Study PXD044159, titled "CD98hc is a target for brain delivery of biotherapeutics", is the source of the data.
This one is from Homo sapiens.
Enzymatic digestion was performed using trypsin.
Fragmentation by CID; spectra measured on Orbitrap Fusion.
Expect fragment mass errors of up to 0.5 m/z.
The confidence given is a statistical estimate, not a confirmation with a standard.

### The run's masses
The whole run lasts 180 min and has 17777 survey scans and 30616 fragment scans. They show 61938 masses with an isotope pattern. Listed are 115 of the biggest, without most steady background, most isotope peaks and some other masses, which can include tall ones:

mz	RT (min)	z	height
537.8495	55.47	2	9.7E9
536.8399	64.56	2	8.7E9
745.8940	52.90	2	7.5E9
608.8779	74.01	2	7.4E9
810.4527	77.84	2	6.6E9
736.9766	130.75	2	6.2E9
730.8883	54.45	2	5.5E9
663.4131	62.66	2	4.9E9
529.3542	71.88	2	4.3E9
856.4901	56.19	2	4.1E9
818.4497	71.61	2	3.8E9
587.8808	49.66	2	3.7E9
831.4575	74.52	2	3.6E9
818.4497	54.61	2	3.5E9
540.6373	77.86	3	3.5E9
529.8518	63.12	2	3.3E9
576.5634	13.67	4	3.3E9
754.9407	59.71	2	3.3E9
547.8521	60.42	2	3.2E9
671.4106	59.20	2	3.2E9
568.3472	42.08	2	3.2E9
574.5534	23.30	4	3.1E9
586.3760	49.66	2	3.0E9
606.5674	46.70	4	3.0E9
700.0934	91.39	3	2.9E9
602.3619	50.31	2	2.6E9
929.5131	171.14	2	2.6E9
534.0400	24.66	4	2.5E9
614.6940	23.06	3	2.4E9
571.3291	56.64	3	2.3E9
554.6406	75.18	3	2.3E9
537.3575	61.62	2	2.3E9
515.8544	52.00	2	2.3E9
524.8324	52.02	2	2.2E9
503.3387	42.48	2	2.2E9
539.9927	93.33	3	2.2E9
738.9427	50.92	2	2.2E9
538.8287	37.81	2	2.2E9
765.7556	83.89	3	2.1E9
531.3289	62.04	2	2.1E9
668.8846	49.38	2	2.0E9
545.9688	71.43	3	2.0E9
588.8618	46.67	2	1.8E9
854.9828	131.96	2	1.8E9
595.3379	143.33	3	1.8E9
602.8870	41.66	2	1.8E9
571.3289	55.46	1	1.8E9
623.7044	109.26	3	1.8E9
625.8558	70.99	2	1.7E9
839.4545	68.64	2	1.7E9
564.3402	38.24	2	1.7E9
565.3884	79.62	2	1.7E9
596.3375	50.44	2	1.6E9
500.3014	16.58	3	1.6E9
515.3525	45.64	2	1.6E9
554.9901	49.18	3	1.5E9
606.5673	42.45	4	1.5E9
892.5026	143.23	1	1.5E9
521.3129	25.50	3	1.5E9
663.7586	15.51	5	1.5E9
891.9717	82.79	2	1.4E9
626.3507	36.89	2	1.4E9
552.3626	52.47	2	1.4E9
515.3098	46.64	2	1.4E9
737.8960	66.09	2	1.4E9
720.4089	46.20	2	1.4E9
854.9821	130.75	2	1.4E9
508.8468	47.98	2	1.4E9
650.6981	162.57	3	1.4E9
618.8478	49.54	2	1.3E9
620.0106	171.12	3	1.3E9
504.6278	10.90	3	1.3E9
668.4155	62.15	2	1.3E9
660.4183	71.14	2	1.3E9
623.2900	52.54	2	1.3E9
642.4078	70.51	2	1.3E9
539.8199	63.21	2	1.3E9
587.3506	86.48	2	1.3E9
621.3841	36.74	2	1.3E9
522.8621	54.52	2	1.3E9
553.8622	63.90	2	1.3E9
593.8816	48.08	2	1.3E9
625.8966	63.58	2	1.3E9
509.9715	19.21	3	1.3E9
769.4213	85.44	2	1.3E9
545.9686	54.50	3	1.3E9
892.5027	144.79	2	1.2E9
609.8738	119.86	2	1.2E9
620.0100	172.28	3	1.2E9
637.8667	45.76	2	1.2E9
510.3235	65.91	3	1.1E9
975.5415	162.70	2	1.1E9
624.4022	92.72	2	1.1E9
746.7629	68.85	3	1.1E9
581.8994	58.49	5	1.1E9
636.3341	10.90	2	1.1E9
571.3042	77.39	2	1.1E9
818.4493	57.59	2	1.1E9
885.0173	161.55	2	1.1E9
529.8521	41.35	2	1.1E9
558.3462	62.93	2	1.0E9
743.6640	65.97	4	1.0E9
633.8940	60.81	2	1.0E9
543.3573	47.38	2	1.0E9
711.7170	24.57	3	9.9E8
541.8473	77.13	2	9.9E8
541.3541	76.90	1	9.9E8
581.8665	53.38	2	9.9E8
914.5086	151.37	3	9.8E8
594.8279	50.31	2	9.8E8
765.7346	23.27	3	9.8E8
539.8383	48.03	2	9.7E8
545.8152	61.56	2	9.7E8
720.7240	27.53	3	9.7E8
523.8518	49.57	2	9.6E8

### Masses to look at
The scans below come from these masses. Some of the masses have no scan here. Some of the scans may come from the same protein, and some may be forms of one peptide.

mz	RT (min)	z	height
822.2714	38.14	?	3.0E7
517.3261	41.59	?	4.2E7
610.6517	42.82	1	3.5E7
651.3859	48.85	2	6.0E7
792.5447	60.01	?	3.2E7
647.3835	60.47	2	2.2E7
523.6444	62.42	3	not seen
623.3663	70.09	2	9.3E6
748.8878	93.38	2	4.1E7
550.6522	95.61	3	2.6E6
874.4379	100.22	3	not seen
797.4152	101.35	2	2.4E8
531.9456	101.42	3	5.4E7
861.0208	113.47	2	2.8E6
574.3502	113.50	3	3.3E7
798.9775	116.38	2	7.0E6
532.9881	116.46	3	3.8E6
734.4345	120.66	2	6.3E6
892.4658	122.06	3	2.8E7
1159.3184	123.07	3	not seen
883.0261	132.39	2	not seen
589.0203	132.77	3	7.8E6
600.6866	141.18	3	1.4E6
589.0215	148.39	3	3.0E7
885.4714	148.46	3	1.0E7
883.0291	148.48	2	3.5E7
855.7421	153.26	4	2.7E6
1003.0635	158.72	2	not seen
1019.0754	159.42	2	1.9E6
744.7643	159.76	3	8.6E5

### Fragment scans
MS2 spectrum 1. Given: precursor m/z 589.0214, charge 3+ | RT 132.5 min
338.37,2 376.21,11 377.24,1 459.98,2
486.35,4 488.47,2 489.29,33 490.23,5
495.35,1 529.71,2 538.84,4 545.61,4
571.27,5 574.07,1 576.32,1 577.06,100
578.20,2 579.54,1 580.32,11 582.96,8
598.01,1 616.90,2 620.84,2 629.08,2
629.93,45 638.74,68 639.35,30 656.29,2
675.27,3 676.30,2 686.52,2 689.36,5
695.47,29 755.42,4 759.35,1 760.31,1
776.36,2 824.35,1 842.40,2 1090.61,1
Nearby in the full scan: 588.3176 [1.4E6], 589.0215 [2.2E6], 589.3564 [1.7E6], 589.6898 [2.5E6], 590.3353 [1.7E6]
Assignment: [TMT6plex]-SEPLVSFSTVLK[TMT6plex]
Estimated confidence: firm, 99%
Annotation:
638.74 b10 2+
629.93 b10-H2O 2+
489.29 y2
695.47 b11 2+
580.32 b9-H2O 2+
376.21 y1
582.96 prec-H2O 3+
490.23 y2 M+1
689.36 y4
571.27 y3-NH3
755.42 b5
538.84 b8 2+
486.35 b7-H2O 2+
842.40 b6
377.24 y1 M+1

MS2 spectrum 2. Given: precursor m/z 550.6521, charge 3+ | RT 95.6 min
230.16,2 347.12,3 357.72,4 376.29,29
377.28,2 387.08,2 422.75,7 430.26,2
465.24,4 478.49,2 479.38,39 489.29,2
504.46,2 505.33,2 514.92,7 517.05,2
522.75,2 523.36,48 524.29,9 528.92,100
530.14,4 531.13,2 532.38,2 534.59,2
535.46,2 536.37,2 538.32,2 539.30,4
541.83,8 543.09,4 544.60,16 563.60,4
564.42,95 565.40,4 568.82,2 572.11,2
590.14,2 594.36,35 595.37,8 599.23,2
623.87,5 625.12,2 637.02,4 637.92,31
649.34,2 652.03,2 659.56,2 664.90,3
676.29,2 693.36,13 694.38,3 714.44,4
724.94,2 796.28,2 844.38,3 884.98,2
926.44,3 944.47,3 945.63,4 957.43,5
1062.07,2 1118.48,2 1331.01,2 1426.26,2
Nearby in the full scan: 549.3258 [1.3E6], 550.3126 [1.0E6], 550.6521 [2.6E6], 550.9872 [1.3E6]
Assignment: [TMT6plex]-HSDQFLVAFK[TMT6plex]
Estimated confidence: firm, 99%
Annotation:
528.92 b7 2+
564.42 b8 2+
523.36 y2
479.38 b6 2+
594.36 y3
637.92 b9 2+
376.29 y1
544.60 prec-H2O 3+
693.36 y4
524.29 y2 M+1
595.37 y3 M+1
541.83 y7 2+
422.75 b5 2+
957.43 b6
694.38 y4 M+1
844.38 b5
377.28 y1 M+1

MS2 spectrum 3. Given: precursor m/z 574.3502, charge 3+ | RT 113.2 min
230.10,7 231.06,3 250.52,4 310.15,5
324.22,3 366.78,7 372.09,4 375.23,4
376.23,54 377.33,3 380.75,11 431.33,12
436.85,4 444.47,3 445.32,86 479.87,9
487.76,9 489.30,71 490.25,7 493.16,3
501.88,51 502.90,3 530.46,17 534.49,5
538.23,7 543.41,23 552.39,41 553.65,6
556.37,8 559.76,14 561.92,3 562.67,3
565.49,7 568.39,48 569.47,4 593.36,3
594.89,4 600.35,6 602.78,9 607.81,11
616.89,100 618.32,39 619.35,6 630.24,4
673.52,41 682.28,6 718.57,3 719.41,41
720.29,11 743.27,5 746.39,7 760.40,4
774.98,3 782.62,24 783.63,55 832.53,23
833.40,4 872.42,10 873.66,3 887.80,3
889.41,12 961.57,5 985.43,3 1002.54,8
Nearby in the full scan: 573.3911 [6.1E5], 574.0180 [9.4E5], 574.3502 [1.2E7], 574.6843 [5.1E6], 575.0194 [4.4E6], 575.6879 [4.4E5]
Assignment: [TMT6plex]-RNFLELTELK[TMT6plex]
Estimated confidence: firm, 99%
Annotation:
616.89 b8 2+
445.32 b5 2+
489.30 y2
376.23 y1
501.88 b6 2+
568.39 prec-H2O 3+
673.52 b9 2+
719.41 y4
552.39 b7 2+
618.32 y3
543.41 b7-H2O 2+
832.53 y5
889.41 b5
607.81 b8-H2O 2+
720.29 y4 M+1
380.75 b4 2+
872.42 b5-NH3
602.78 y8-NH3 2+ or y8-H2O 2+
1002.54 b6
490.25 y2 M+1
600.35 y3-H2O
961.57 y6
760.40 b4
833.40 y5 M+1
377.33 y1 M+1
324.22 b3 2+

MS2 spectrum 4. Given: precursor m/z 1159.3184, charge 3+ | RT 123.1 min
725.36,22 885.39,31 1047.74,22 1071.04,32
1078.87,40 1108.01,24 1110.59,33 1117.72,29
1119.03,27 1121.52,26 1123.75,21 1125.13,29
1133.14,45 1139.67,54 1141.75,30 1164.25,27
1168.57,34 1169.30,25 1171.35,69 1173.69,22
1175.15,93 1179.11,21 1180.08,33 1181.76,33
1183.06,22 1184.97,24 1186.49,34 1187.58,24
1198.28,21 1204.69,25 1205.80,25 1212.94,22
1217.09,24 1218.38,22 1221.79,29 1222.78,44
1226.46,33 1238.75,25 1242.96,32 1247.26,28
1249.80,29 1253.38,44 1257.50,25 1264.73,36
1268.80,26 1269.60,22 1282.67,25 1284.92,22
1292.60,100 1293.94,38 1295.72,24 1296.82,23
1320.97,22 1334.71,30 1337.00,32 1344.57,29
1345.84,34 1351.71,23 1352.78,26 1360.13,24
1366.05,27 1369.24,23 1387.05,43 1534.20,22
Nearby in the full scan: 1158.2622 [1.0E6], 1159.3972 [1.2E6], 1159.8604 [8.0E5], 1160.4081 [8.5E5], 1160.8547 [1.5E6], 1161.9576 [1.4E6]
Assignment: [TMT6plex]-LLDPTSSRLGPLLDILADSRHLWSPFGLR as its M+1 isotope
Estimated confidence: tentative, 50%
Other contenders: [TMT6plex]-GQVAESGSPAQLLAQK[TMT6plex]GLFYRLAQESGLV (speculative, 5%); something unlisted (tentative, 45%)
Annotation under the best match:
1268.80 y10

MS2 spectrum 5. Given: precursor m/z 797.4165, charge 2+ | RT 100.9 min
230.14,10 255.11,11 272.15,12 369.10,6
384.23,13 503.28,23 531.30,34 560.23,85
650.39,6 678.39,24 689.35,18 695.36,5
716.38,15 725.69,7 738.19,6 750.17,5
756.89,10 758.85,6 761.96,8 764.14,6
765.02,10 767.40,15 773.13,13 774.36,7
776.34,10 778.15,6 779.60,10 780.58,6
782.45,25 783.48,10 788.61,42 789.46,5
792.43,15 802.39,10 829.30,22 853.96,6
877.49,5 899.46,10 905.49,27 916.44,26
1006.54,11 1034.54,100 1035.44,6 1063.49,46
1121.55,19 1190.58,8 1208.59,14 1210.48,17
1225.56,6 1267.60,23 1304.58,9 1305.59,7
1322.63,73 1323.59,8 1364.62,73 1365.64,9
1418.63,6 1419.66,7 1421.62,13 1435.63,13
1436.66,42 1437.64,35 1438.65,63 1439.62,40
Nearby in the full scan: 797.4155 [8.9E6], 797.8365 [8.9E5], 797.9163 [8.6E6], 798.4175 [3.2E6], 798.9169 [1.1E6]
Assignment: [TMT6plex]-PGFFNLESSNPR
Estimated confidence: firm, 99%
Annotation:
1034.54 b7
560.23 y5
1322.63 b10
1063.49 y9
788.61 prec-H2O 2+
531.30 b3
905.49 b6
916.44 y8
678.39 b4
1267.60 y11
503.28 a3
1121.55 b8
689.35 y6
1210.48 y10
792.43 b5
1208.59 b9
384.23 b2
272.15 y2
1006.54 a7
255.11 y2-NH3
802.39 y7
899.46 y8-NH3
1304.58 b10-H2O
1190.58 b9-H2O
1323.59 b10 M+1
1419.66 b11
650.39 a4
369.10 y3-NH3
1035.44 b7 M+1
877.49 a6

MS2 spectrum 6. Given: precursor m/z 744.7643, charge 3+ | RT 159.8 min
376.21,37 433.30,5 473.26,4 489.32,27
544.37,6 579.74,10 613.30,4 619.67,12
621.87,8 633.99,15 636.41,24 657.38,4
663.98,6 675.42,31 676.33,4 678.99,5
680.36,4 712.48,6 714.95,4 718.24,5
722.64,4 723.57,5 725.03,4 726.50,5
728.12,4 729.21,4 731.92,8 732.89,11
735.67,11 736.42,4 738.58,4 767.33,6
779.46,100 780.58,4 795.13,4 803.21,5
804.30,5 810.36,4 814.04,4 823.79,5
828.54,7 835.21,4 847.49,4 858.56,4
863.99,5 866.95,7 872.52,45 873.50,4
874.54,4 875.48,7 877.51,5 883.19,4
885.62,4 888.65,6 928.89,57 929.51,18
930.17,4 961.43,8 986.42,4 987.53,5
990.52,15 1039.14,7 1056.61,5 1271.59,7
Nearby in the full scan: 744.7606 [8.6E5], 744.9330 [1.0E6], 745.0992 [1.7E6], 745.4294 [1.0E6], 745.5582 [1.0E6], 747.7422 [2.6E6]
Assignment: [TMT6plex]-YVLQAADPAISQAWIK[TMT6plex]
Estimated confidence: firm, 99%
Annotation:
779.46 b13 2+
928.89 b15 2+
872.52 b14 2+
376.21 y1
675.42 y3
489.32 y2
636.41 b10 2+
990.52 b7
579.74 b9 2+
621.87 y9 2+
961.43 y6
875.48 b6
1271.59 b10
544.37 b8 2+
1056.61 y7-H2O
657.38 y3-H2O
676.33 y3 M+1
714.95 y11 2+

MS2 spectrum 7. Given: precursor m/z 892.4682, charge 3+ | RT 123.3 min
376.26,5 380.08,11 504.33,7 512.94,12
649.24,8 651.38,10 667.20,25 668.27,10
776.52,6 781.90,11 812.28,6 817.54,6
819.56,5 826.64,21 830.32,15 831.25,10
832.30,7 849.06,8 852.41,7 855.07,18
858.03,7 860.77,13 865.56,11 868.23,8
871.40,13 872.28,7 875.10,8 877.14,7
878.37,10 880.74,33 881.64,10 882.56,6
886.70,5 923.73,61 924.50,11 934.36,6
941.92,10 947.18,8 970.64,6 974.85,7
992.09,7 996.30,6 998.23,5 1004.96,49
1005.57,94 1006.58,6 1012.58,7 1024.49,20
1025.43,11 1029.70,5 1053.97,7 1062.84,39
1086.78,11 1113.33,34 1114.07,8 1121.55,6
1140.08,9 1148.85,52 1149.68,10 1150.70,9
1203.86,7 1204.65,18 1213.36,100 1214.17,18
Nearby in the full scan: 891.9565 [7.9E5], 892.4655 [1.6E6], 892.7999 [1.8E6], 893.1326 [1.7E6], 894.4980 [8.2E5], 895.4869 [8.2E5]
Assignment: LHEATDYPWRPALTPFEFQK[TMT6plex]
Estimated confidence: firm, 99%
Annotation:
1213.36 y18 2+
923.73 y13 2+
1148.85 y17 2+
1004.96 y14 2+
1062.84 y15 2+
1113.33 b9 or y16 2+
667.20 b6
826.64 b14 2+
1024.49 y6
855.07 y19 3+
830.32 b7
512.94 y6 2+
1086.78 b18 2+
781.90 y11 2+
1025.43 y6 M+1
380.08 b3
668.27 b6 M+1
831.25 b7 M+1
651.38 y3
649.24 b6-H2O
504.33 y2
812.28 b7-H2O
376.26 y1

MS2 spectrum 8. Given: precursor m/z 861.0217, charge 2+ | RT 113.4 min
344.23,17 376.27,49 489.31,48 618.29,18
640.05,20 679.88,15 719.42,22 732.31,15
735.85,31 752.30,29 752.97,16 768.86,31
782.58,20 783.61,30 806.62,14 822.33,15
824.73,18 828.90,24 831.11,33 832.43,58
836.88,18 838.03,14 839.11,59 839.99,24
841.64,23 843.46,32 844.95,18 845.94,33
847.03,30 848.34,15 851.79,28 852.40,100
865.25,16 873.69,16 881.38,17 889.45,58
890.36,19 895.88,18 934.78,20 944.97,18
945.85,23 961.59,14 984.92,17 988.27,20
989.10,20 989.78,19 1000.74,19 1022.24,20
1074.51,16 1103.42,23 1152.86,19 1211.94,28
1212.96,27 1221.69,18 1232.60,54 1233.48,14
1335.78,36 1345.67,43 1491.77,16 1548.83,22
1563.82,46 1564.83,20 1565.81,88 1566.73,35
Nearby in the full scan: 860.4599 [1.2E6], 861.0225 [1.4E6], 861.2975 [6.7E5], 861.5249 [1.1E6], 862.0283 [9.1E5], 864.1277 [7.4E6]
Same neutral mass as scan 3, at another charge and at about the same time. The peaks in common include scan 3's b5, y1, y2, y3, y4, y5 and y6.
Assignment: [TMT6plex]-RNFLELTELK[TMT6plex]
Estimated confidence: firm, 99%
Annotation:
852.40 prec-H2O 2+
832.43 y5
889.45 b5
1232.60 b8
376.27 y1
489.31 y2
1345.67 b9
1335.78 y9
719.42 y4
890.36 b5 M+1
618.29 y3
1221.69 y8
1074.51 y7
1233.48 b8 M+1
961.59 y6

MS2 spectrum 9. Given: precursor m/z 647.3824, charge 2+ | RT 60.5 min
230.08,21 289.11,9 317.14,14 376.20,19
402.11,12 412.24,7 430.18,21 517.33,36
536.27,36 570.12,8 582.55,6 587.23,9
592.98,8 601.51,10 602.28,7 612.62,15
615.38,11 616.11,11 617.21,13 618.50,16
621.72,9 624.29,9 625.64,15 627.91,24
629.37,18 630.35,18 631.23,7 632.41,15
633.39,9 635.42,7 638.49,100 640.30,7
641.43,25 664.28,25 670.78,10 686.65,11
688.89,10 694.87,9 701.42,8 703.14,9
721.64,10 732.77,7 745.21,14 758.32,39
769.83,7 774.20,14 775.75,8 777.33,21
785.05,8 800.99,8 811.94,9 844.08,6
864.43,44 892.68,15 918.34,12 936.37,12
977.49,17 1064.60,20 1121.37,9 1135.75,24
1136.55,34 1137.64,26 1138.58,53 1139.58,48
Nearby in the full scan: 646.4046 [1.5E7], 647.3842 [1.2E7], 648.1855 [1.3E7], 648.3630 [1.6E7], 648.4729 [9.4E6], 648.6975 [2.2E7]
Assignment: [TMT6plex]-SLSLQC[Carbamidomethyl]K[TMT6plex]
Estimated confidence: firm, 99%
Annotation:
638.49 prec-H2O 2+
864.43 y5
758.32 b5
536.27 y2
517.33 b3
664.28 y3
777.33 y4
430.18 b2
376.20 y1
630.35 b4
977.49 y6
317.14 b1
918.34 b6
289.11 a1
412.24 b2-H2O
631.23 b4 M+1

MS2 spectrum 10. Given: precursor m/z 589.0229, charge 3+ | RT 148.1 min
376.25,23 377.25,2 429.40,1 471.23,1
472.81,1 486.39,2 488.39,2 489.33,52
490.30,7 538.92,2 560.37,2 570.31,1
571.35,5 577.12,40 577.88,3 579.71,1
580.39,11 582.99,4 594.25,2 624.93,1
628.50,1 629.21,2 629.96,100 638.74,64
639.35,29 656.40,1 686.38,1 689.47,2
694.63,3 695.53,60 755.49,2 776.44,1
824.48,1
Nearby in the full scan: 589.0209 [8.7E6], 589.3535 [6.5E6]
The same precursor as scan 1, but 16 min later. The peaks in common include that scan's b8 2+, b10 2+, b11 2+, y1 and y2.
Assignment: [TMT6plex]-SEPLVSFSTVLK[TMT6plex]
Estimated confidence: firm, 99%
Annotation:
629.96 b10-H2O 2+
638.74 b10 2+
695.53 b11 2+
489.33 y2
376.25 y1
580.39 b9-H2O 2+
490.30 y2 M+1
571.35 y3-NH3
582.99 prec-H2O 3+
538.92 b8 2+
486.39 b7-H2O 2+
377.25 y1 M+1

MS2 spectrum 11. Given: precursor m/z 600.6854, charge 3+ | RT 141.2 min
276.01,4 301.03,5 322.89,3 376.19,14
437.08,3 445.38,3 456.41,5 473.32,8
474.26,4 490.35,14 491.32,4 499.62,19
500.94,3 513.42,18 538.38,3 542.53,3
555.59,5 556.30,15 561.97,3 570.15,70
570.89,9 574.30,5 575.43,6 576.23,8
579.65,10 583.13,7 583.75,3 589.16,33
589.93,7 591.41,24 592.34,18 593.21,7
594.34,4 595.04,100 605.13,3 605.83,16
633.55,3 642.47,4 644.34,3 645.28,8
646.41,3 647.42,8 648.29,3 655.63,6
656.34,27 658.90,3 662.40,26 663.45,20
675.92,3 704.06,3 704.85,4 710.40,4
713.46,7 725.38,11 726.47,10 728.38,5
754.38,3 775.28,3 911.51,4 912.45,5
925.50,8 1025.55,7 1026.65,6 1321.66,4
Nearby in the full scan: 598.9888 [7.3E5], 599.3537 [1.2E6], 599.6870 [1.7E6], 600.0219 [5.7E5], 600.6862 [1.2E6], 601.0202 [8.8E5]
Assignment: [TMT6plex]-GIDPIWNIATNK[TMT6plex]
Estimated confidence: firm, 99%
Annotation:
570.15 b8 2+
656.34 b10 2+
662.40 y4
591.41 y3
513.42 b7 2+
605.83 b9 2+
376.19 y1
490.35 y2
725.38 b5
473.32 y2-NH3
1025.55 b7
1026.65 b7 M+1
574.30 y3-NH3
456.41 b6 2+
911.51 b6
491.32 y2 M+1
644.34 y4-H2O
538.38 y7 2+
445.38 y6 2+

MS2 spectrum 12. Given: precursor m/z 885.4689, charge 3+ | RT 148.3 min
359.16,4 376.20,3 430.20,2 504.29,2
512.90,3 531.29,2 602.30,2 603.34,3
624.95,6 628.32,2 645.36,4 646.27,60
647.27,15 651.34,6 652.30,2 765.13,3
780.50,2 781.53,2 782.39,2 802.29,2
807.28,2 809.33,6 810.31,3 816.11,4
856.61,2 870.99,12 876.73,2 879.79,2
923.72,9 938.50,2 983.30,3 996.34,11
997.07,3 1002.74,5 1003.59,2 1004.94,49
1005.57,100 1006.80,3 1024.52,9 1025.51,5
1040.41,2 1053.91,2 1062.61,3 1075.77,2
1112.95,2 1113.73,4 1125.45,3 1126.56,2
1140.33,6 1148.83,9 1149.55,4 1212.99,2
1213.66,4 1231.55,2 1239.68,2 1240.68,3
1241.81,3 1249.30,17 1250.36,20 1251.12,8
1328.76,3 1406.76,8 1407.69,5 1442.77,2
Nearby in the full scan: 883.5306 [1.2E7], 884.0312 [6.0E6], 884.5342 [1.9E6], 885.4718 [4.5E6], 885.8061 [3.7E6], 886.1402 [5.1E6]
Compared with scan 7, this peptide measures about 21.00 Da lighter. Recurring here: scan 7's y2, y3, y6, y6 2+, y13 2+, y14 2+, y15 2+ and y17 2+. Shifted by that mass, divided by the ion's charge: scan 7's b6 to 646.27 (b4 here), b7 to 809.33 (b5 here), b14 2+ to 816.11 (b12 2+ here).
Assignment: [TMT6plex]-EATDYPWRPALTPFEFQK[TMT6plex]
Estimated confidence: firm, 99%
Annotation:
646.27 b4
1004.94 y14 2+
647.27 b4 M+1
996.34 y14-H2O 2+ or y14-NH3 2+
1024.52 y6
1148.83 y17 2+
923.72 y13 2+
1406.76 y10
809.33 b5
624.95 b8 2+
651.34 y3
1407.69 y10 M+1
1025.51 y6 M+1
816.11 b12 2+
1125.45 y7
810.31 b5 M+1
512.90 y6 2+
376.20 y1
1062.61 y15 2+
780.50 y4
1126.56 y7 M+1
430.20 b2
652.30 y3 M+1
628.32 b4-H2O
531.29 b3
504.29 y2

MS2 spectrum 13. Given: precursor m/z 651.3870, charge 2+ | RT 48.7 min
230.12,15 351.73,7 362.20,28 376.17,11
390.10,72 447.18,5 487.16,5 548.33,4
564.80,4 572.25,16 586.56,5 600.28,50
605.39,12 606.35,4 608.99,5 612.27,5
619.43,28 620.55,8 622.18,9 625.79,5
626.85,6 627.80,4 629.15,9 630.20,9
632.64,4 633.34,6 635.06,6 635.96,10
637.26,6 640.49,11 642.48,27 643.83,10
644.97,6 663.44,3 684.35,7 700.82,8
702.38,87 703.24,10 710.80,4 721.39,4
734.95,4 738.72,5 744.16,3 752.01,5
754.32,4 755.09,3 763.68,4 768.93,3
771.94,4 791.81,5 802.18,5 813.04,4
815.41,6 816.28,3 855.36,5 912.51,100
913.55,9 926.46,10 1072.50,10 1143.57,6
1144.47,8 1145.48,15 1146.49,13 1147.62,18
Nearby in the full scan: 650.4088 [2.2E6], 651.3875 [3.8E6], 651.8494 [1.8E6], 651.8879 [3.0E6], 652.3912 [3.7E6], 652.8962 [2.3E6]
Assignment: [TMT6plex]-C[Carbamidomethyl]PLPGTAK[TMT6plex]
Estimated confidence: firm, 99%
Annotation:
912.51 y7
702.38 y5
390.10 b1
600.28 b3
362.20 a1
642.48 prec-H2O 2+
572.25 a3
605.39 y4
376.17 y1
703.24 y5 M+1
926.46 b7
913.55 y7 M+1
351.73 y5 2+
684.35 y5-H2O
815.41 y6
487.16 b2
855.36 b6
447.18 y2
754.32 b5
606.35 y4 M+1
548.33 y3
816.28 y6 M+1

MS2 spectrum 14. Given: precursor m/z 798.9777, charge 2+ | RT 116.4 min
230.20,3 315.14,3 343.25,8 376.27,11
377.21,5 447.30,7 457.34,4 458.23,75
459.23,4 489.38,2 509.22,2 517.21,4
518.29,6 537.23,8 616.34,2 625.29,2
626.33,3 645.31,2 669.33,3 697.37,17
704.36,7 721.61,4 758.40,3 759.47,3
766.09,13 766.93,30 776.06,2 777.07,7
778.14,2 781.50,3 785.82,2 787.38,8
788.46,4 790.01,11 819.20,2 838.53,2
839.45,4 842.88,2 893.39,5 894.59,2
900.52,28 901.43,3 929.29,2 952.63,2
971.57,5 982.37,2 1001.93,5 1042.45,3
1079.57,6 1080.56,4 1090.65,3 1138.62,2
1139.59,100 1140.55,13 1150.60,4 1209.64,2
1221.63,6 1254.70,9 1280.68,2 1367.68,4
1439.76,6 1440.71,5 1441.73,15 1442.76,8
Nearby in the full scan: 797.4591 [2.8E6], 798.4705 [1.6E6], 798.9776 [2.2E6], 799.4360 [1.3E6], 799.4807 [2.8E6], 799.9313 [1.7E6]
Assignment: [TMT6plex]-LDPAAPVWAAK[TMT6plex]
Estimated confidence: firm, 99%
Annotation:
1139.59 y9
458.23 b2
900.52 y6
697.37 b5
1140.55 y9 M+1
376.27 y1
790.01 prec-H2O 2+
1254.70 y10
343.25 b1
537.23 b3-H2O
704.36 y4
447.30 y2
1221.63 b10
518.29 y3
1079.57 b8
971.57 y7
893.39 b7
1150.60 b9
1080.56 b8 M+1
459.23 b2 M+1
669.33 a5
626.33 b4
315.14 a1
901.43 y6 M+1
894.59 b7 M+1

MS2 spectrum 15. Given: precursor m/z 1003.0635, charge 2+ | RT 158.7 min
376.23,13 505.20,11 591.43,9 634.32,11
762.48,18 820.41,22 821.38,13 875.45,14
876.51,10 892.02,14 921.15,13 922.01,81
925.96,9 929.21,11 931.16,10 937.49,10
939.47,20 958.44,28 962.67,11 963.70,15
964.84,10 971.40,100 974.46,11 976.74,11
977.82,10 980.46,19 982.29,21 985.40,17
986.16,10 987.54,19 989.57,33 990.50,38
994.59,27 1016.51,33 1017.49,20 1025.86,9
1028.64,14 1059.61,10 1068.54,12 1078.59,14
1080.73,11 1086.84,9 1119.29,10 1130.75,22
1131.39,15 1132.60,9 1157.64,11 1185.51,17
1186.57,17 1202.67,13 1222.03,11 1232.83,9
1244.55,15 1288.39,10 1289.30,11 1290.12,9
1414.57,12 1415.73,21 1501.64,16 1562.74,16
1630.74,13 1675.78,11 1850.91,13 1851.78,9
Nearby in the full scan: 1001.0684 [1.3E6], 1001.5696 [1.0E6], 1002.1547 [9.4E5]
Assignment: [TMT6plex]-TIFGNLNPVWEEK[TMT6plex]
Estimated confidence: firm, 99%
Annotation:
971.40 b7-H2O
989.57 b7
1016.51 y6
1130.75 y7
820.41 y4
1017.49 y6 M+1
762.48 b5
1185.51 b9
875.45 b6
376.23 y1
821.38 y4 M+1
1068.54 b8-H2O
1414.57 y10
634.32 y3
505.20 y2
876.51 b6 M+1
591.43 b3

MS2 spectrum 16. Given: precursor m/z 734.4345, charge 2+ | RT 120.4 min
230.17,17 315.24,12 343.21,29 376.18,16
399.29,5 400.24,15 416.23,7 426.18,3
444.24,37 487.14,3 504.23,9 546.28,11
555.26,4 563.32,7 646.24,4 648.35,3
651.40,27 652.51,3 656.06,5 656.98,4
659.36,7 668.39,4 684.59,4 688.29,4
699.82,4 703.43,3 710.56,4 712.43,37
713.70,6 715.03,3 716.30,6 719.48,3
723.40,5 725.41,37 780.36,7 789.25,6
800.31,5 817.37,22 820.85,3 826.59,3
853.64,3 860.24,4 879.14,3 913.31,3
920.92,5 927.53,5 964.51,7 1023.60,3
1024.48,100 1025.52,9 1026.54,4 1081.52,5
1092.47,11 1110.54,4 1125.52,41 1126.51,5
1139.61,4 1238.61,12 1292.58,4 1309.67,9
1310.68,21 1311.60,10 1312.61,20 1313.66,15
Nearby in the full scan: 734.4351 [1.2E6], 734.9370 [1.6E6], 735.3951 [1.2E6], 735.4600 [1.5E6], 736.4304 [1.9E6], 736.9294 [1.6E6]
Against scan 12, the neutral mass is about 1186.53 Da lighter. The peaks in common include that scan's y1, y2, y3, y4, y6 and y7.
Assignment: [TMT6plex]-LTPFEFQK[TMT6plex]
Estimated confidence: firm, 99%
Annotation:
1024.48 y6
1125.52 y7
725.41 prec-H2O 2+
444.24 b2
343.21 b1
651.40 y3
817.37 b5
376.18 y1
315.24 a1
1092.47 b7
1025.52 y6 M+1
504.23 y2
964.51 b6
563.32 y7 2+
780.36 y4
416.23 a2
927.53 y5
1126.51 y7 M+1
688.29 b4
487.14 y2-NH3
652.51 y3 M+1
426.18 b2-H2O

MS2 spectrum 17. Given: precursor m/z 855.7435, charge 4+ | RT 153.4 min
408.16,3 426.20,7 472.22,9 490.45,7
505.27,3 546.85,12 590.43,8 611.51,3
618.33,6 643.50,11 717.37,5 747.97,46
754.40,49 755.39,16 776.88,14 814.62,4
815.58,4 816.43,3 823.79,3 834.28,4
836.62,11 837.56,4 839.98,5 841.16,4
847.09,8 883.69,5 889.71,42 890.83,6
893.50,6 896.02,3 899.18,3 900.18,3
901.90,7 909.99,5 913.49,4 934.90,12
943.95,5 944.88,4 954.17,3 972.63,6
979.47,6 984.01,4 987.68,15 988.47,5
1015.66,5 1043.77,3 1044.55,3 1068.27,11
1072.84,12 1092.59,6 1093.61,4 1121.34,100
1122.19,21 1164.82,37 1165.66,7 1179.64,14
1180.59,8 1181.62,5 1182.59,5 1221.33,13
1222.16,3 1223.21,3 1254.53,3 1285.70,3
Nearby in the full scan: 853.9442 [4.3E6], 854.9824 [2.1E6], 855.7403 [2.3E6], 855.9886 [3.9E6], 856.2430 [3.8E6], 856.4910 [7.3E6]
Assignment: [TMT6plex]-LEPGQPQLSPGISTIHLHPQFPVVIEK[TMT6plex]
Estimated confidence: firm, 99%
Annotation:
1121.34 y18 2+
754.40 b5
747.97 y18 3+
889.71 y22 3+
1164.82 y19 2+
755.39 b5 M+1
987.68 y15 2+
776.88 y19 3+
1179.64 b9
1221.33 y20 2+
1072.84 y17 2+
546.85 b8 2+
836.62 b21 3+
643.50 y9 2+
1068.27 b18 2+
472.22 b2
1092.59 b8
618.33 y3
979.47 b7
893.50 y13 2+
717.37 y4
1093.61 b8 M+1
913.49 y6
505.27 y2

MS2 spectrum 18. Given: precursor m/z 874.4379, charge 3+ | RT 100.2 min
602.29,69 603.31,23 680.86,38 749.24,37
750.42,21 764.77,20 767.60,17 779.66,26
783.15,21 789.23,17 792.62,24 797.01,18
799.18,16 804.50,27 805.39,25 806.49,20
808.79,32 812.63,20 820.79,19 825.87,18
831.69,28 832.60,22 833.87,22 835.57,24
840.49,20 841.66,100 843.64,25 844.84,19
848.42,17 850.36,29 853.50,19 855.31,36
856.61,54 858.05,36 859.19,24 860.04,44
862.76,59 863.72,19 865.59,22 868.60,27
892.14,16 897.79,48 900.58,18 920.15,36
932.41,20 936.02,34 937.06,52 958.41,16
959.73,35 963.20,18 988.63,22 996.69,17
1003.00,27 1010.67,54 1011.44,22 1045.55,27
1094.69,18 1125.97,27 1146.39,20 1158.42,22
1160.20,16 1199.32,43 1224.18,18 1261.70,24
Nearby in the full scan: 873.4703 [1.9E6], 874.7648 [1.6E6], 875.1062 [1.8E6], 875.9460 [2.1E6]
Assignment: [TMT6plex]-SIC[Carbamidomethyl]TLQITDTTGSHQFPAMQR
Estimated confidence: firm, 99%
Annotation:
602.29 y5
1010.67 b16 2+
937.06 b15 2+
680.86 y12 2+
749.24 y6
804.50 b5 or b13 2+
868.60 prec-H2O 3+
1045.55 b7
1261.70 b9
603.31 y5 M+1
1158.42 y10
750.42 y6 M+1
932.41 b6
1224.18 b20 2+
1094.69 b18 2+
789.23 y14 2+
1160.20 b19 2+

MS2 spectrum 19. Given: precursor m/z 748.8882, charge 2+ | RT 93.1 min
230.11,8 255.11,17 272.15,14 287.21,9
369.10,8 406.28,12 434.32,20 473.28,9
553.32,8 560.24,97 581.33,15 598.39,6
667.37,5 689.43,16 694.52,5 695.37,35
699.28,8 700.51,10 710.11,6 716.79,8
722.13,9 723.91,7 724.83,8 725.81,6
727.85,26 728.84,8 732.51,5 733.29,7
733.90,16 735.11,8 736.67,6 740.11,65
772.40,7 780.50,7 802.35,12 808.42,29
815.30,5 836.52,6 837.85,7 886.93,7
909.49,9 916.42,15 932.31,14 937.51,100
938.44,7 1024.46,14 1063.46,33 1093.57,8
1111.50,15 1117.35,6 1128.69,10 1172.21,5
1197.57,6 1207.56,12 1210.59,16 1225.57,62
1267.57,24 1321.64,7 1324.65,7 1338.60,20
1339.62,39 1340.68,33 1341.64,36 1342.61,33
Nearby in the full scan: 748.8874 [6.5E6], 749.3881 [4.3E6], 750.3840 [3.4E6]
Relative to scan 5, this peptide measures about 97.06 Da lighter. Shared peaks include that scan's y2, y5, y6, y7, y8, y9 and y10. Moved by the same mass: scan 5's b2 to 287.21 (b1 here), b3 to 434.32 (b2 here), b4 to 581.33 (b3 here), b5 to 695.37 (b4 here), b6 to 808.42 (b5 here).
Assignment: [TMT6plex]-GFFNLESSNPR
Estimated confidence: firm, 99%
Annotation:
937.51 b6
560.24 y5
740.11 prec-H2O 2+
1225.57 b9
695.37 b4
1063.46 y9
808.42 b5
434.32 b2
255.11 y2-NH3
689.43 y6
1210.59 y10
581.33 b3
1111.50 b8
916.42 y8
1024.46 b7
272.15 y2
406.28 a2
1207.56 b9-H2O
802.35 y7
909.49 a6
473.28 y4
287.21 b1
1093.57 b8-H2O
553.32 a3
369.10 y3-NH3
780.50 a5
938.44 b6 M+1
1197.57 a9
667.37 a4

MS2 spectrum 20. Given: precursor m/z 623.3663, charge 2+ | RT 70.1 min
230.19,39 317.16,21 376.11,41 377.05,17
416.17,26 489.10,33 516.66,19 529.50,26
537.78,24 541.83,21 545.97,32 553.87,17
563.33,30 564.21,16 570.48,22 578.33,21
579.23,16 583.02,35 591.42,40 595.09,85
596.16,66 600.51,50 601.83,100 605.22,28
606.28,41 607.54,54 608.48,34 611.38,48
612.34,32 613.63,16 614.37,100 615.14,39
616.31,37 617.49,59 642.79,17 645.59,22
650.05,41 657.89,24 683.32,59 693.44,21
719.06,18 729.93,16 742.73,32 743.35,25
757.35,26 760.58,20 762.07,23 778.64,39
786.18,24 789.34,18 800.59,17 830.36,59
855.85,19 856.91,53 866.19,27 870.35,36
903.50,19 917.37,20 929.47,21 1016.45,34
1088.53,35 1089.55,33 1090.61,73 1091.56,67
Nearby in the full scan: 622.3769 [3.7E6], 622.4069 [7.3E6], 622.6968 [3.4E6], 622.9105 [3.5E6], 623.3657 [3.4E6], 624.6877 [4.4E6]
Assignment: [TMT6plex]-SVFSGYK[TMT6plex]
Estimated confidence: good, 95%
Annotation:
614.37 prec-H2O 2+
683.32 y4
830.36 y5
376.11 y1
870.35 b6
563.33 b3
416.17 b2
929.47 y6
317.16 b1
578.33 y3-H2O

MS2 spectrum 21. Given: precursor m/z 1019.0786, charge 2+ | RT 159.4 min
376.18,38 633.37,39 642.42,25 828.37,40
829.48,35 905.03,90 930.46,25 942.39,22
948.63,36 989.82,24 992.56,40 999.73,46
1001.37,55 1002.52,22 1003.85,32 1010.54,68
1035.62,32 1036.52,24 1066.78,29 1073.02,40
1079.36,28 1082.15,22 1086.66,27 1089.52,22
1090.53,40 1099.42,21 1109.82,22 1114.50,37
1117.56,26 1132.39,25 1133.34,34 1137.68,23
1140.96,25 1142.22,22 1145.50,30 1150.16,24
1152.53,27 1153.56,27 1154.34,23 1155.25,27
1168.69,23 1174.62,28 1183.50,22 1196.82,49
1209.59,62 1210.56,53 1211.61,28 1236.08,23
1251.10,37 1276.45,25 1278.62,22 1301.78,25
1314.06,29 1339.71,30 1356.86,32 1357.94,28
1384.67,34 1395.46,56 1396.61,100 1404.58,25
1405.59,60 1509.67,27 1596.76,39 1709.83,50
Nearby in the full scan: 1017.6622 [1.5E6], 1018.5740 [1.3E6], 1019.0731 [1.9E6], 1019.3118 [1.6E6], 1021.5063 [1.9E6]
Assignment: [TMT6plex]-VLSIGEGGFWEGTVK[TMT6plex]
Estimated confidence: firm, 99%
Annotation:
1209.59 y9
1395.46 y11
1210.56 y9 M+1
828.37 b6
633.37 y4
376.18 y1
948.63 y6
1152.53 y8
642.42 b4
930.46 y6-H2O
1404.58 b11
1089.52 b9
942.39 b8

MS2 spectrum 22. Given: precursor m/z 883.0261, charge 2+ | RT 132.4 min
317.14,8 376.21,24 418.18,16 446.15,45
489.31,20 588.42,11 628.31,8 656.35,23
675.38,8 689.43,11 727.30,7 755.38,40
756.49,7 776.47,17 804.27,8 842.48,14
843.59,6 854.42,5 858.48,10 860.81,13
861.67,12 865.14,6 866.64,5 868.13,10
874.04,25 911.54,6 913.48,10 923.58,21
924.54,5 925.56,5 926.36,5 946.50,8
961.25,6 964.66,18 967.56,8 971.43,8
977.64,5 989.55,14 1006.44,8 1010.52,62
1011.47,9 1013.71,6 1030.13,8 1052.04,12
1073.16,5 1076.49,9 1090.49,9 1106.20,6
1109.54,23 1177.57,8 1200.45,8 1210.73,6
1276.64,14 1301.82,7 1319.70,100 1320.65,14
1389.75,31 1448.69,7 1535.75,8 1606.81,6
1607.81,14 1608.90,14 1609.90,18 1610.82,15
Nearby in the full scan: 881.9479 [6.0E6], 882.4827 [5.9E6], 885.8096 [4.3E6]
The same neutral mass as scan 1, in a different charge state and at about the same time. Shared peaks include that scan's b5, b6, y1, y2 and y4.
Assignment: [TMT6plex]-SEPLVSFSTVLK[TMT6plex]
Estimated confidence: firm, 99%
Annotation:
1319.70 y10
1010.52 y7
446.15 b2
755.38 b5
1389.75 b11
874.04 prec-H2O 2+
376.21 y1
1109.54 y8
656.35 b4
923.58 y6
489.31 y2
776.47 y5
418.18 a2
842.48 b6
989.55 b7
1320.65 y10 M+1
1276.64 b10
689.43 y4
588.42 y3
1076.49 b8
1011.47 y7 M+1
1177.57 b9
317.14 b1
628.31 a4
971.43 b7-H2O
1301.82 y10-H2O
756.49 b5 M+1
727.30 a5
1448.69 y11
843.59 b6 M+1
924.54 y6 M+1

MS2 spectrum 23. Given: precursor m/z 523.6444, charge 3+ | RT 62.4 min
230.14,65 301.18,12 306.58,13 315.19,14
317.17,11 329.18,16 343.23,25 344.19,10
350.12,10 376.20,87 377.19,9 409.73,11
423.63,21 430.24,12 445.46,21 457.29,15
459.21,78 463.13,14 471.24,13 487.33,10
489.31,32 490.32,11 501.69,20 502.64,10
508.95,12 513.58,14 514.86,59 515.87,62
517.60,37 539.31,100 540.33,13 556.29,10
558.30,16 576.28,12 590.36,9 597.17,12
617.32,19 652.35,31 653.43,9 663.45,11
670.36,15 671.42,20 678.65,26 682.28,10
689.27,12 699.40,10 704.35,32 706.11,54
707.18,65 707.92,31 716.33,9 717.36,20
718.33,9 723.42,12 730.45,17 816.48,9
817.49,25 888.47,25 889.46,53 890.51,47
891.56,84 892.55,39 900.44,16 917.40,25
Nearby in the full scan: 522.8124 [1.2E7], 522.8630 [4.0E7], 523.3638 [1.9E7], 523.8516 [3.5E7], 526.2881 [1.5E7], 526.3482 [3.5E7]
Assignment: [TMT6plex]-RPESFAIYK[TMT6plex]
Estimated confidence: firm, 99%
Annotation:
539.31 y2
376.20 y1
459.21 b6 2+
515.87 b7 2+
517.60 prec-H2O 3+
652.35 y3
917.40 b6
423.63 b5 2+
540.33 y2 M+1
723.42 y4
350.12 b4 2+
699.40 b4
653.43 y3 M+1
377.19 y1 M+1

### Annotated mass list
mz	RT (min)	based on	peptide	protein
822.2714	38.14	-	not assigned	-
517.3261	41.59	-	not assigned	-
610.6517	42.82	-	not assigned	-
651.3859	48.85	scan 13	[TMT6plex]-C[Carbamidomethyl]PLPGTAK[TMT6plex]	a variant or close relative of LTBP1
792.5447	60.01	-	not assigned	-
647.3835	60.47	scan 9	[TMT6plex]-SLSLQC[Carbamidomethyl]K[TMT6plex]	LAMC1
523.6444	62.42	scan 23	[TMT6plex]-RPESFAIYK[TMT6plex]	LAMC1 (or a close relative)
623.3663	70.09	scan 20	[TMT6plex]-SVFSGYK[TMT6plex]	MICAL3
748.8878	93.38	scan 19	[TMT6plex]-GFFNLESSNPR	LAMC1
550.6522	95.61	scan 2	[TMT6plex]-HSDQFLVAFK[TMT6plex]	ATP5F1C
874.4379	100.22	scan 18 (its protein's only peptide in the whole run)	[TMT6plex]-SIC[Carbamidomethyl]TLQITDTTGSHQFPAMQR	DIRAS2 (rests on one peptide)
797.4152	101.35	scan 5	[TMT6plex]-PGFFNLESSNPR	LAMC1
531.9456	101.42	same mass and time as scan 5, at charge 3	[TMT6plex]-PGFFNLESSNPR	LAMC1
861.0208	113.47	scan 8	[TMT6plex]-RNFLELTELK[TMT6plex]	ATP6V0A1
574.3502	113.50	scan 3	[TMT6plex]-RNFLELTELK[TMT6plex]	ATP6V0A1
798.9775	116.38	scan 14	[TMT6plex]-LDPAAPVWAAK[TMT6plex]	SHANK3
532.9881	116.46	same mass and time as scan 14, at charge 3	[TMT6plex]-LDPAAPVWAAK[TMT6plex]	SHANK3
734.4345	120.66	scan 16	[TMT6plex]-LTPFEFQK[TMT6plex]	LAMC1
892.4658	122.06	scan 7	LHEATDYPWRPALTPFEFQK[TMT6plex]	LAMC1
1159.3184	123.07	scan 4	[TMT6plex]-LLDPTSSRLGPLLDILADSRHLWSPFGLR as its M+1 isotope (only a guess)	-
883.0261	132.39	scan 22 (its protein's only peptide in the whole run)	[TMT6plex]-SEPLVSFSTVLK[TMT6plex]	NDP (rests on one peptide)
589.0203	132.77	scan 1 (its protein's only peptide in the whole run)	[TMT6plex]-SEPLVSFSTVLK[TMT6plex]	NDP (rests on one peptide)
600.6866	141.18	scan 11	[TMT6plex]-GIDPIWNIATNK[TMT6plex]	ATP6V0A1
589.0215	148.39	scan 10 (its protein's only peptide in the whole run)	[TMT6plex]-SEPLVSFSTVLK[TMT6plex]	NDP (rests on one peptide)
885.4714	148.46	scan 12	[TMT6plex]-EATDYPWRPALTPFEFQK[TMT6plex]	LAMC1
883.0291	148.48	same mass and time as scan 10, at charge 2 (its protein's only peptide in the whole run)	[TMT6plex]-SEPLVSFSTVLK[TMT6plex]	NDP (rests on one peptide)
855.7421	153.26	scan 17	[TMT6plex]-LEPGQPQLSPGISTIHLHPQFPVVIEK[TMT6plex]	LTBP1
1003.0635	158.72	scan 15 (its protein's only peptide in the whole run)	[TMT6plex]-TIFGNLNPVWEEK[TMT6plex]	UNC13B (rests on one peptide)
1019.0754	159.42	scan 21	[TMT6plex]-VLSIGEGGFWEGTVK[TMT6plex]	SHANK3
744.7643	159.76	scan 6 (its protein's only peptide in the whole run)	[TMT6plex]-YVLQAADPAISQAWIK[TMT6plex]	ARHGEF25 (rests on one peptide)

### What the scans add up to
- Scans 3, 8 and 11: 2 peptides of V-type proton ATPase 116 kDa subunit a 1 (ATP6V0A1, Q93050). These scans cover residues 120-129 and 517-528 of its 837 residues.
- Scans 5, 7, 9, 12, 16, 19 and 23: 7 peptides of Laminin subunit gamma-1 (LAMC1, P11047). These scans cover residues 156-164, 479-490, 627-646 and 990-996 of its 1609 residues. 1 of the peptides could also come from a close relative.
- Scans 13 and 17: 2 peptides of Latent-transforming growth factor beta-binding protein 1 (LTBP1, Q14766) or of its close relatives.
- Scans 14 and 21: 2 peptides of SH3 and multiple ankyrin repeat domains protein 3 (SHANK3, Q9BYB0). These scans cover residues 101-111 and 575-589 of its 1806 residues.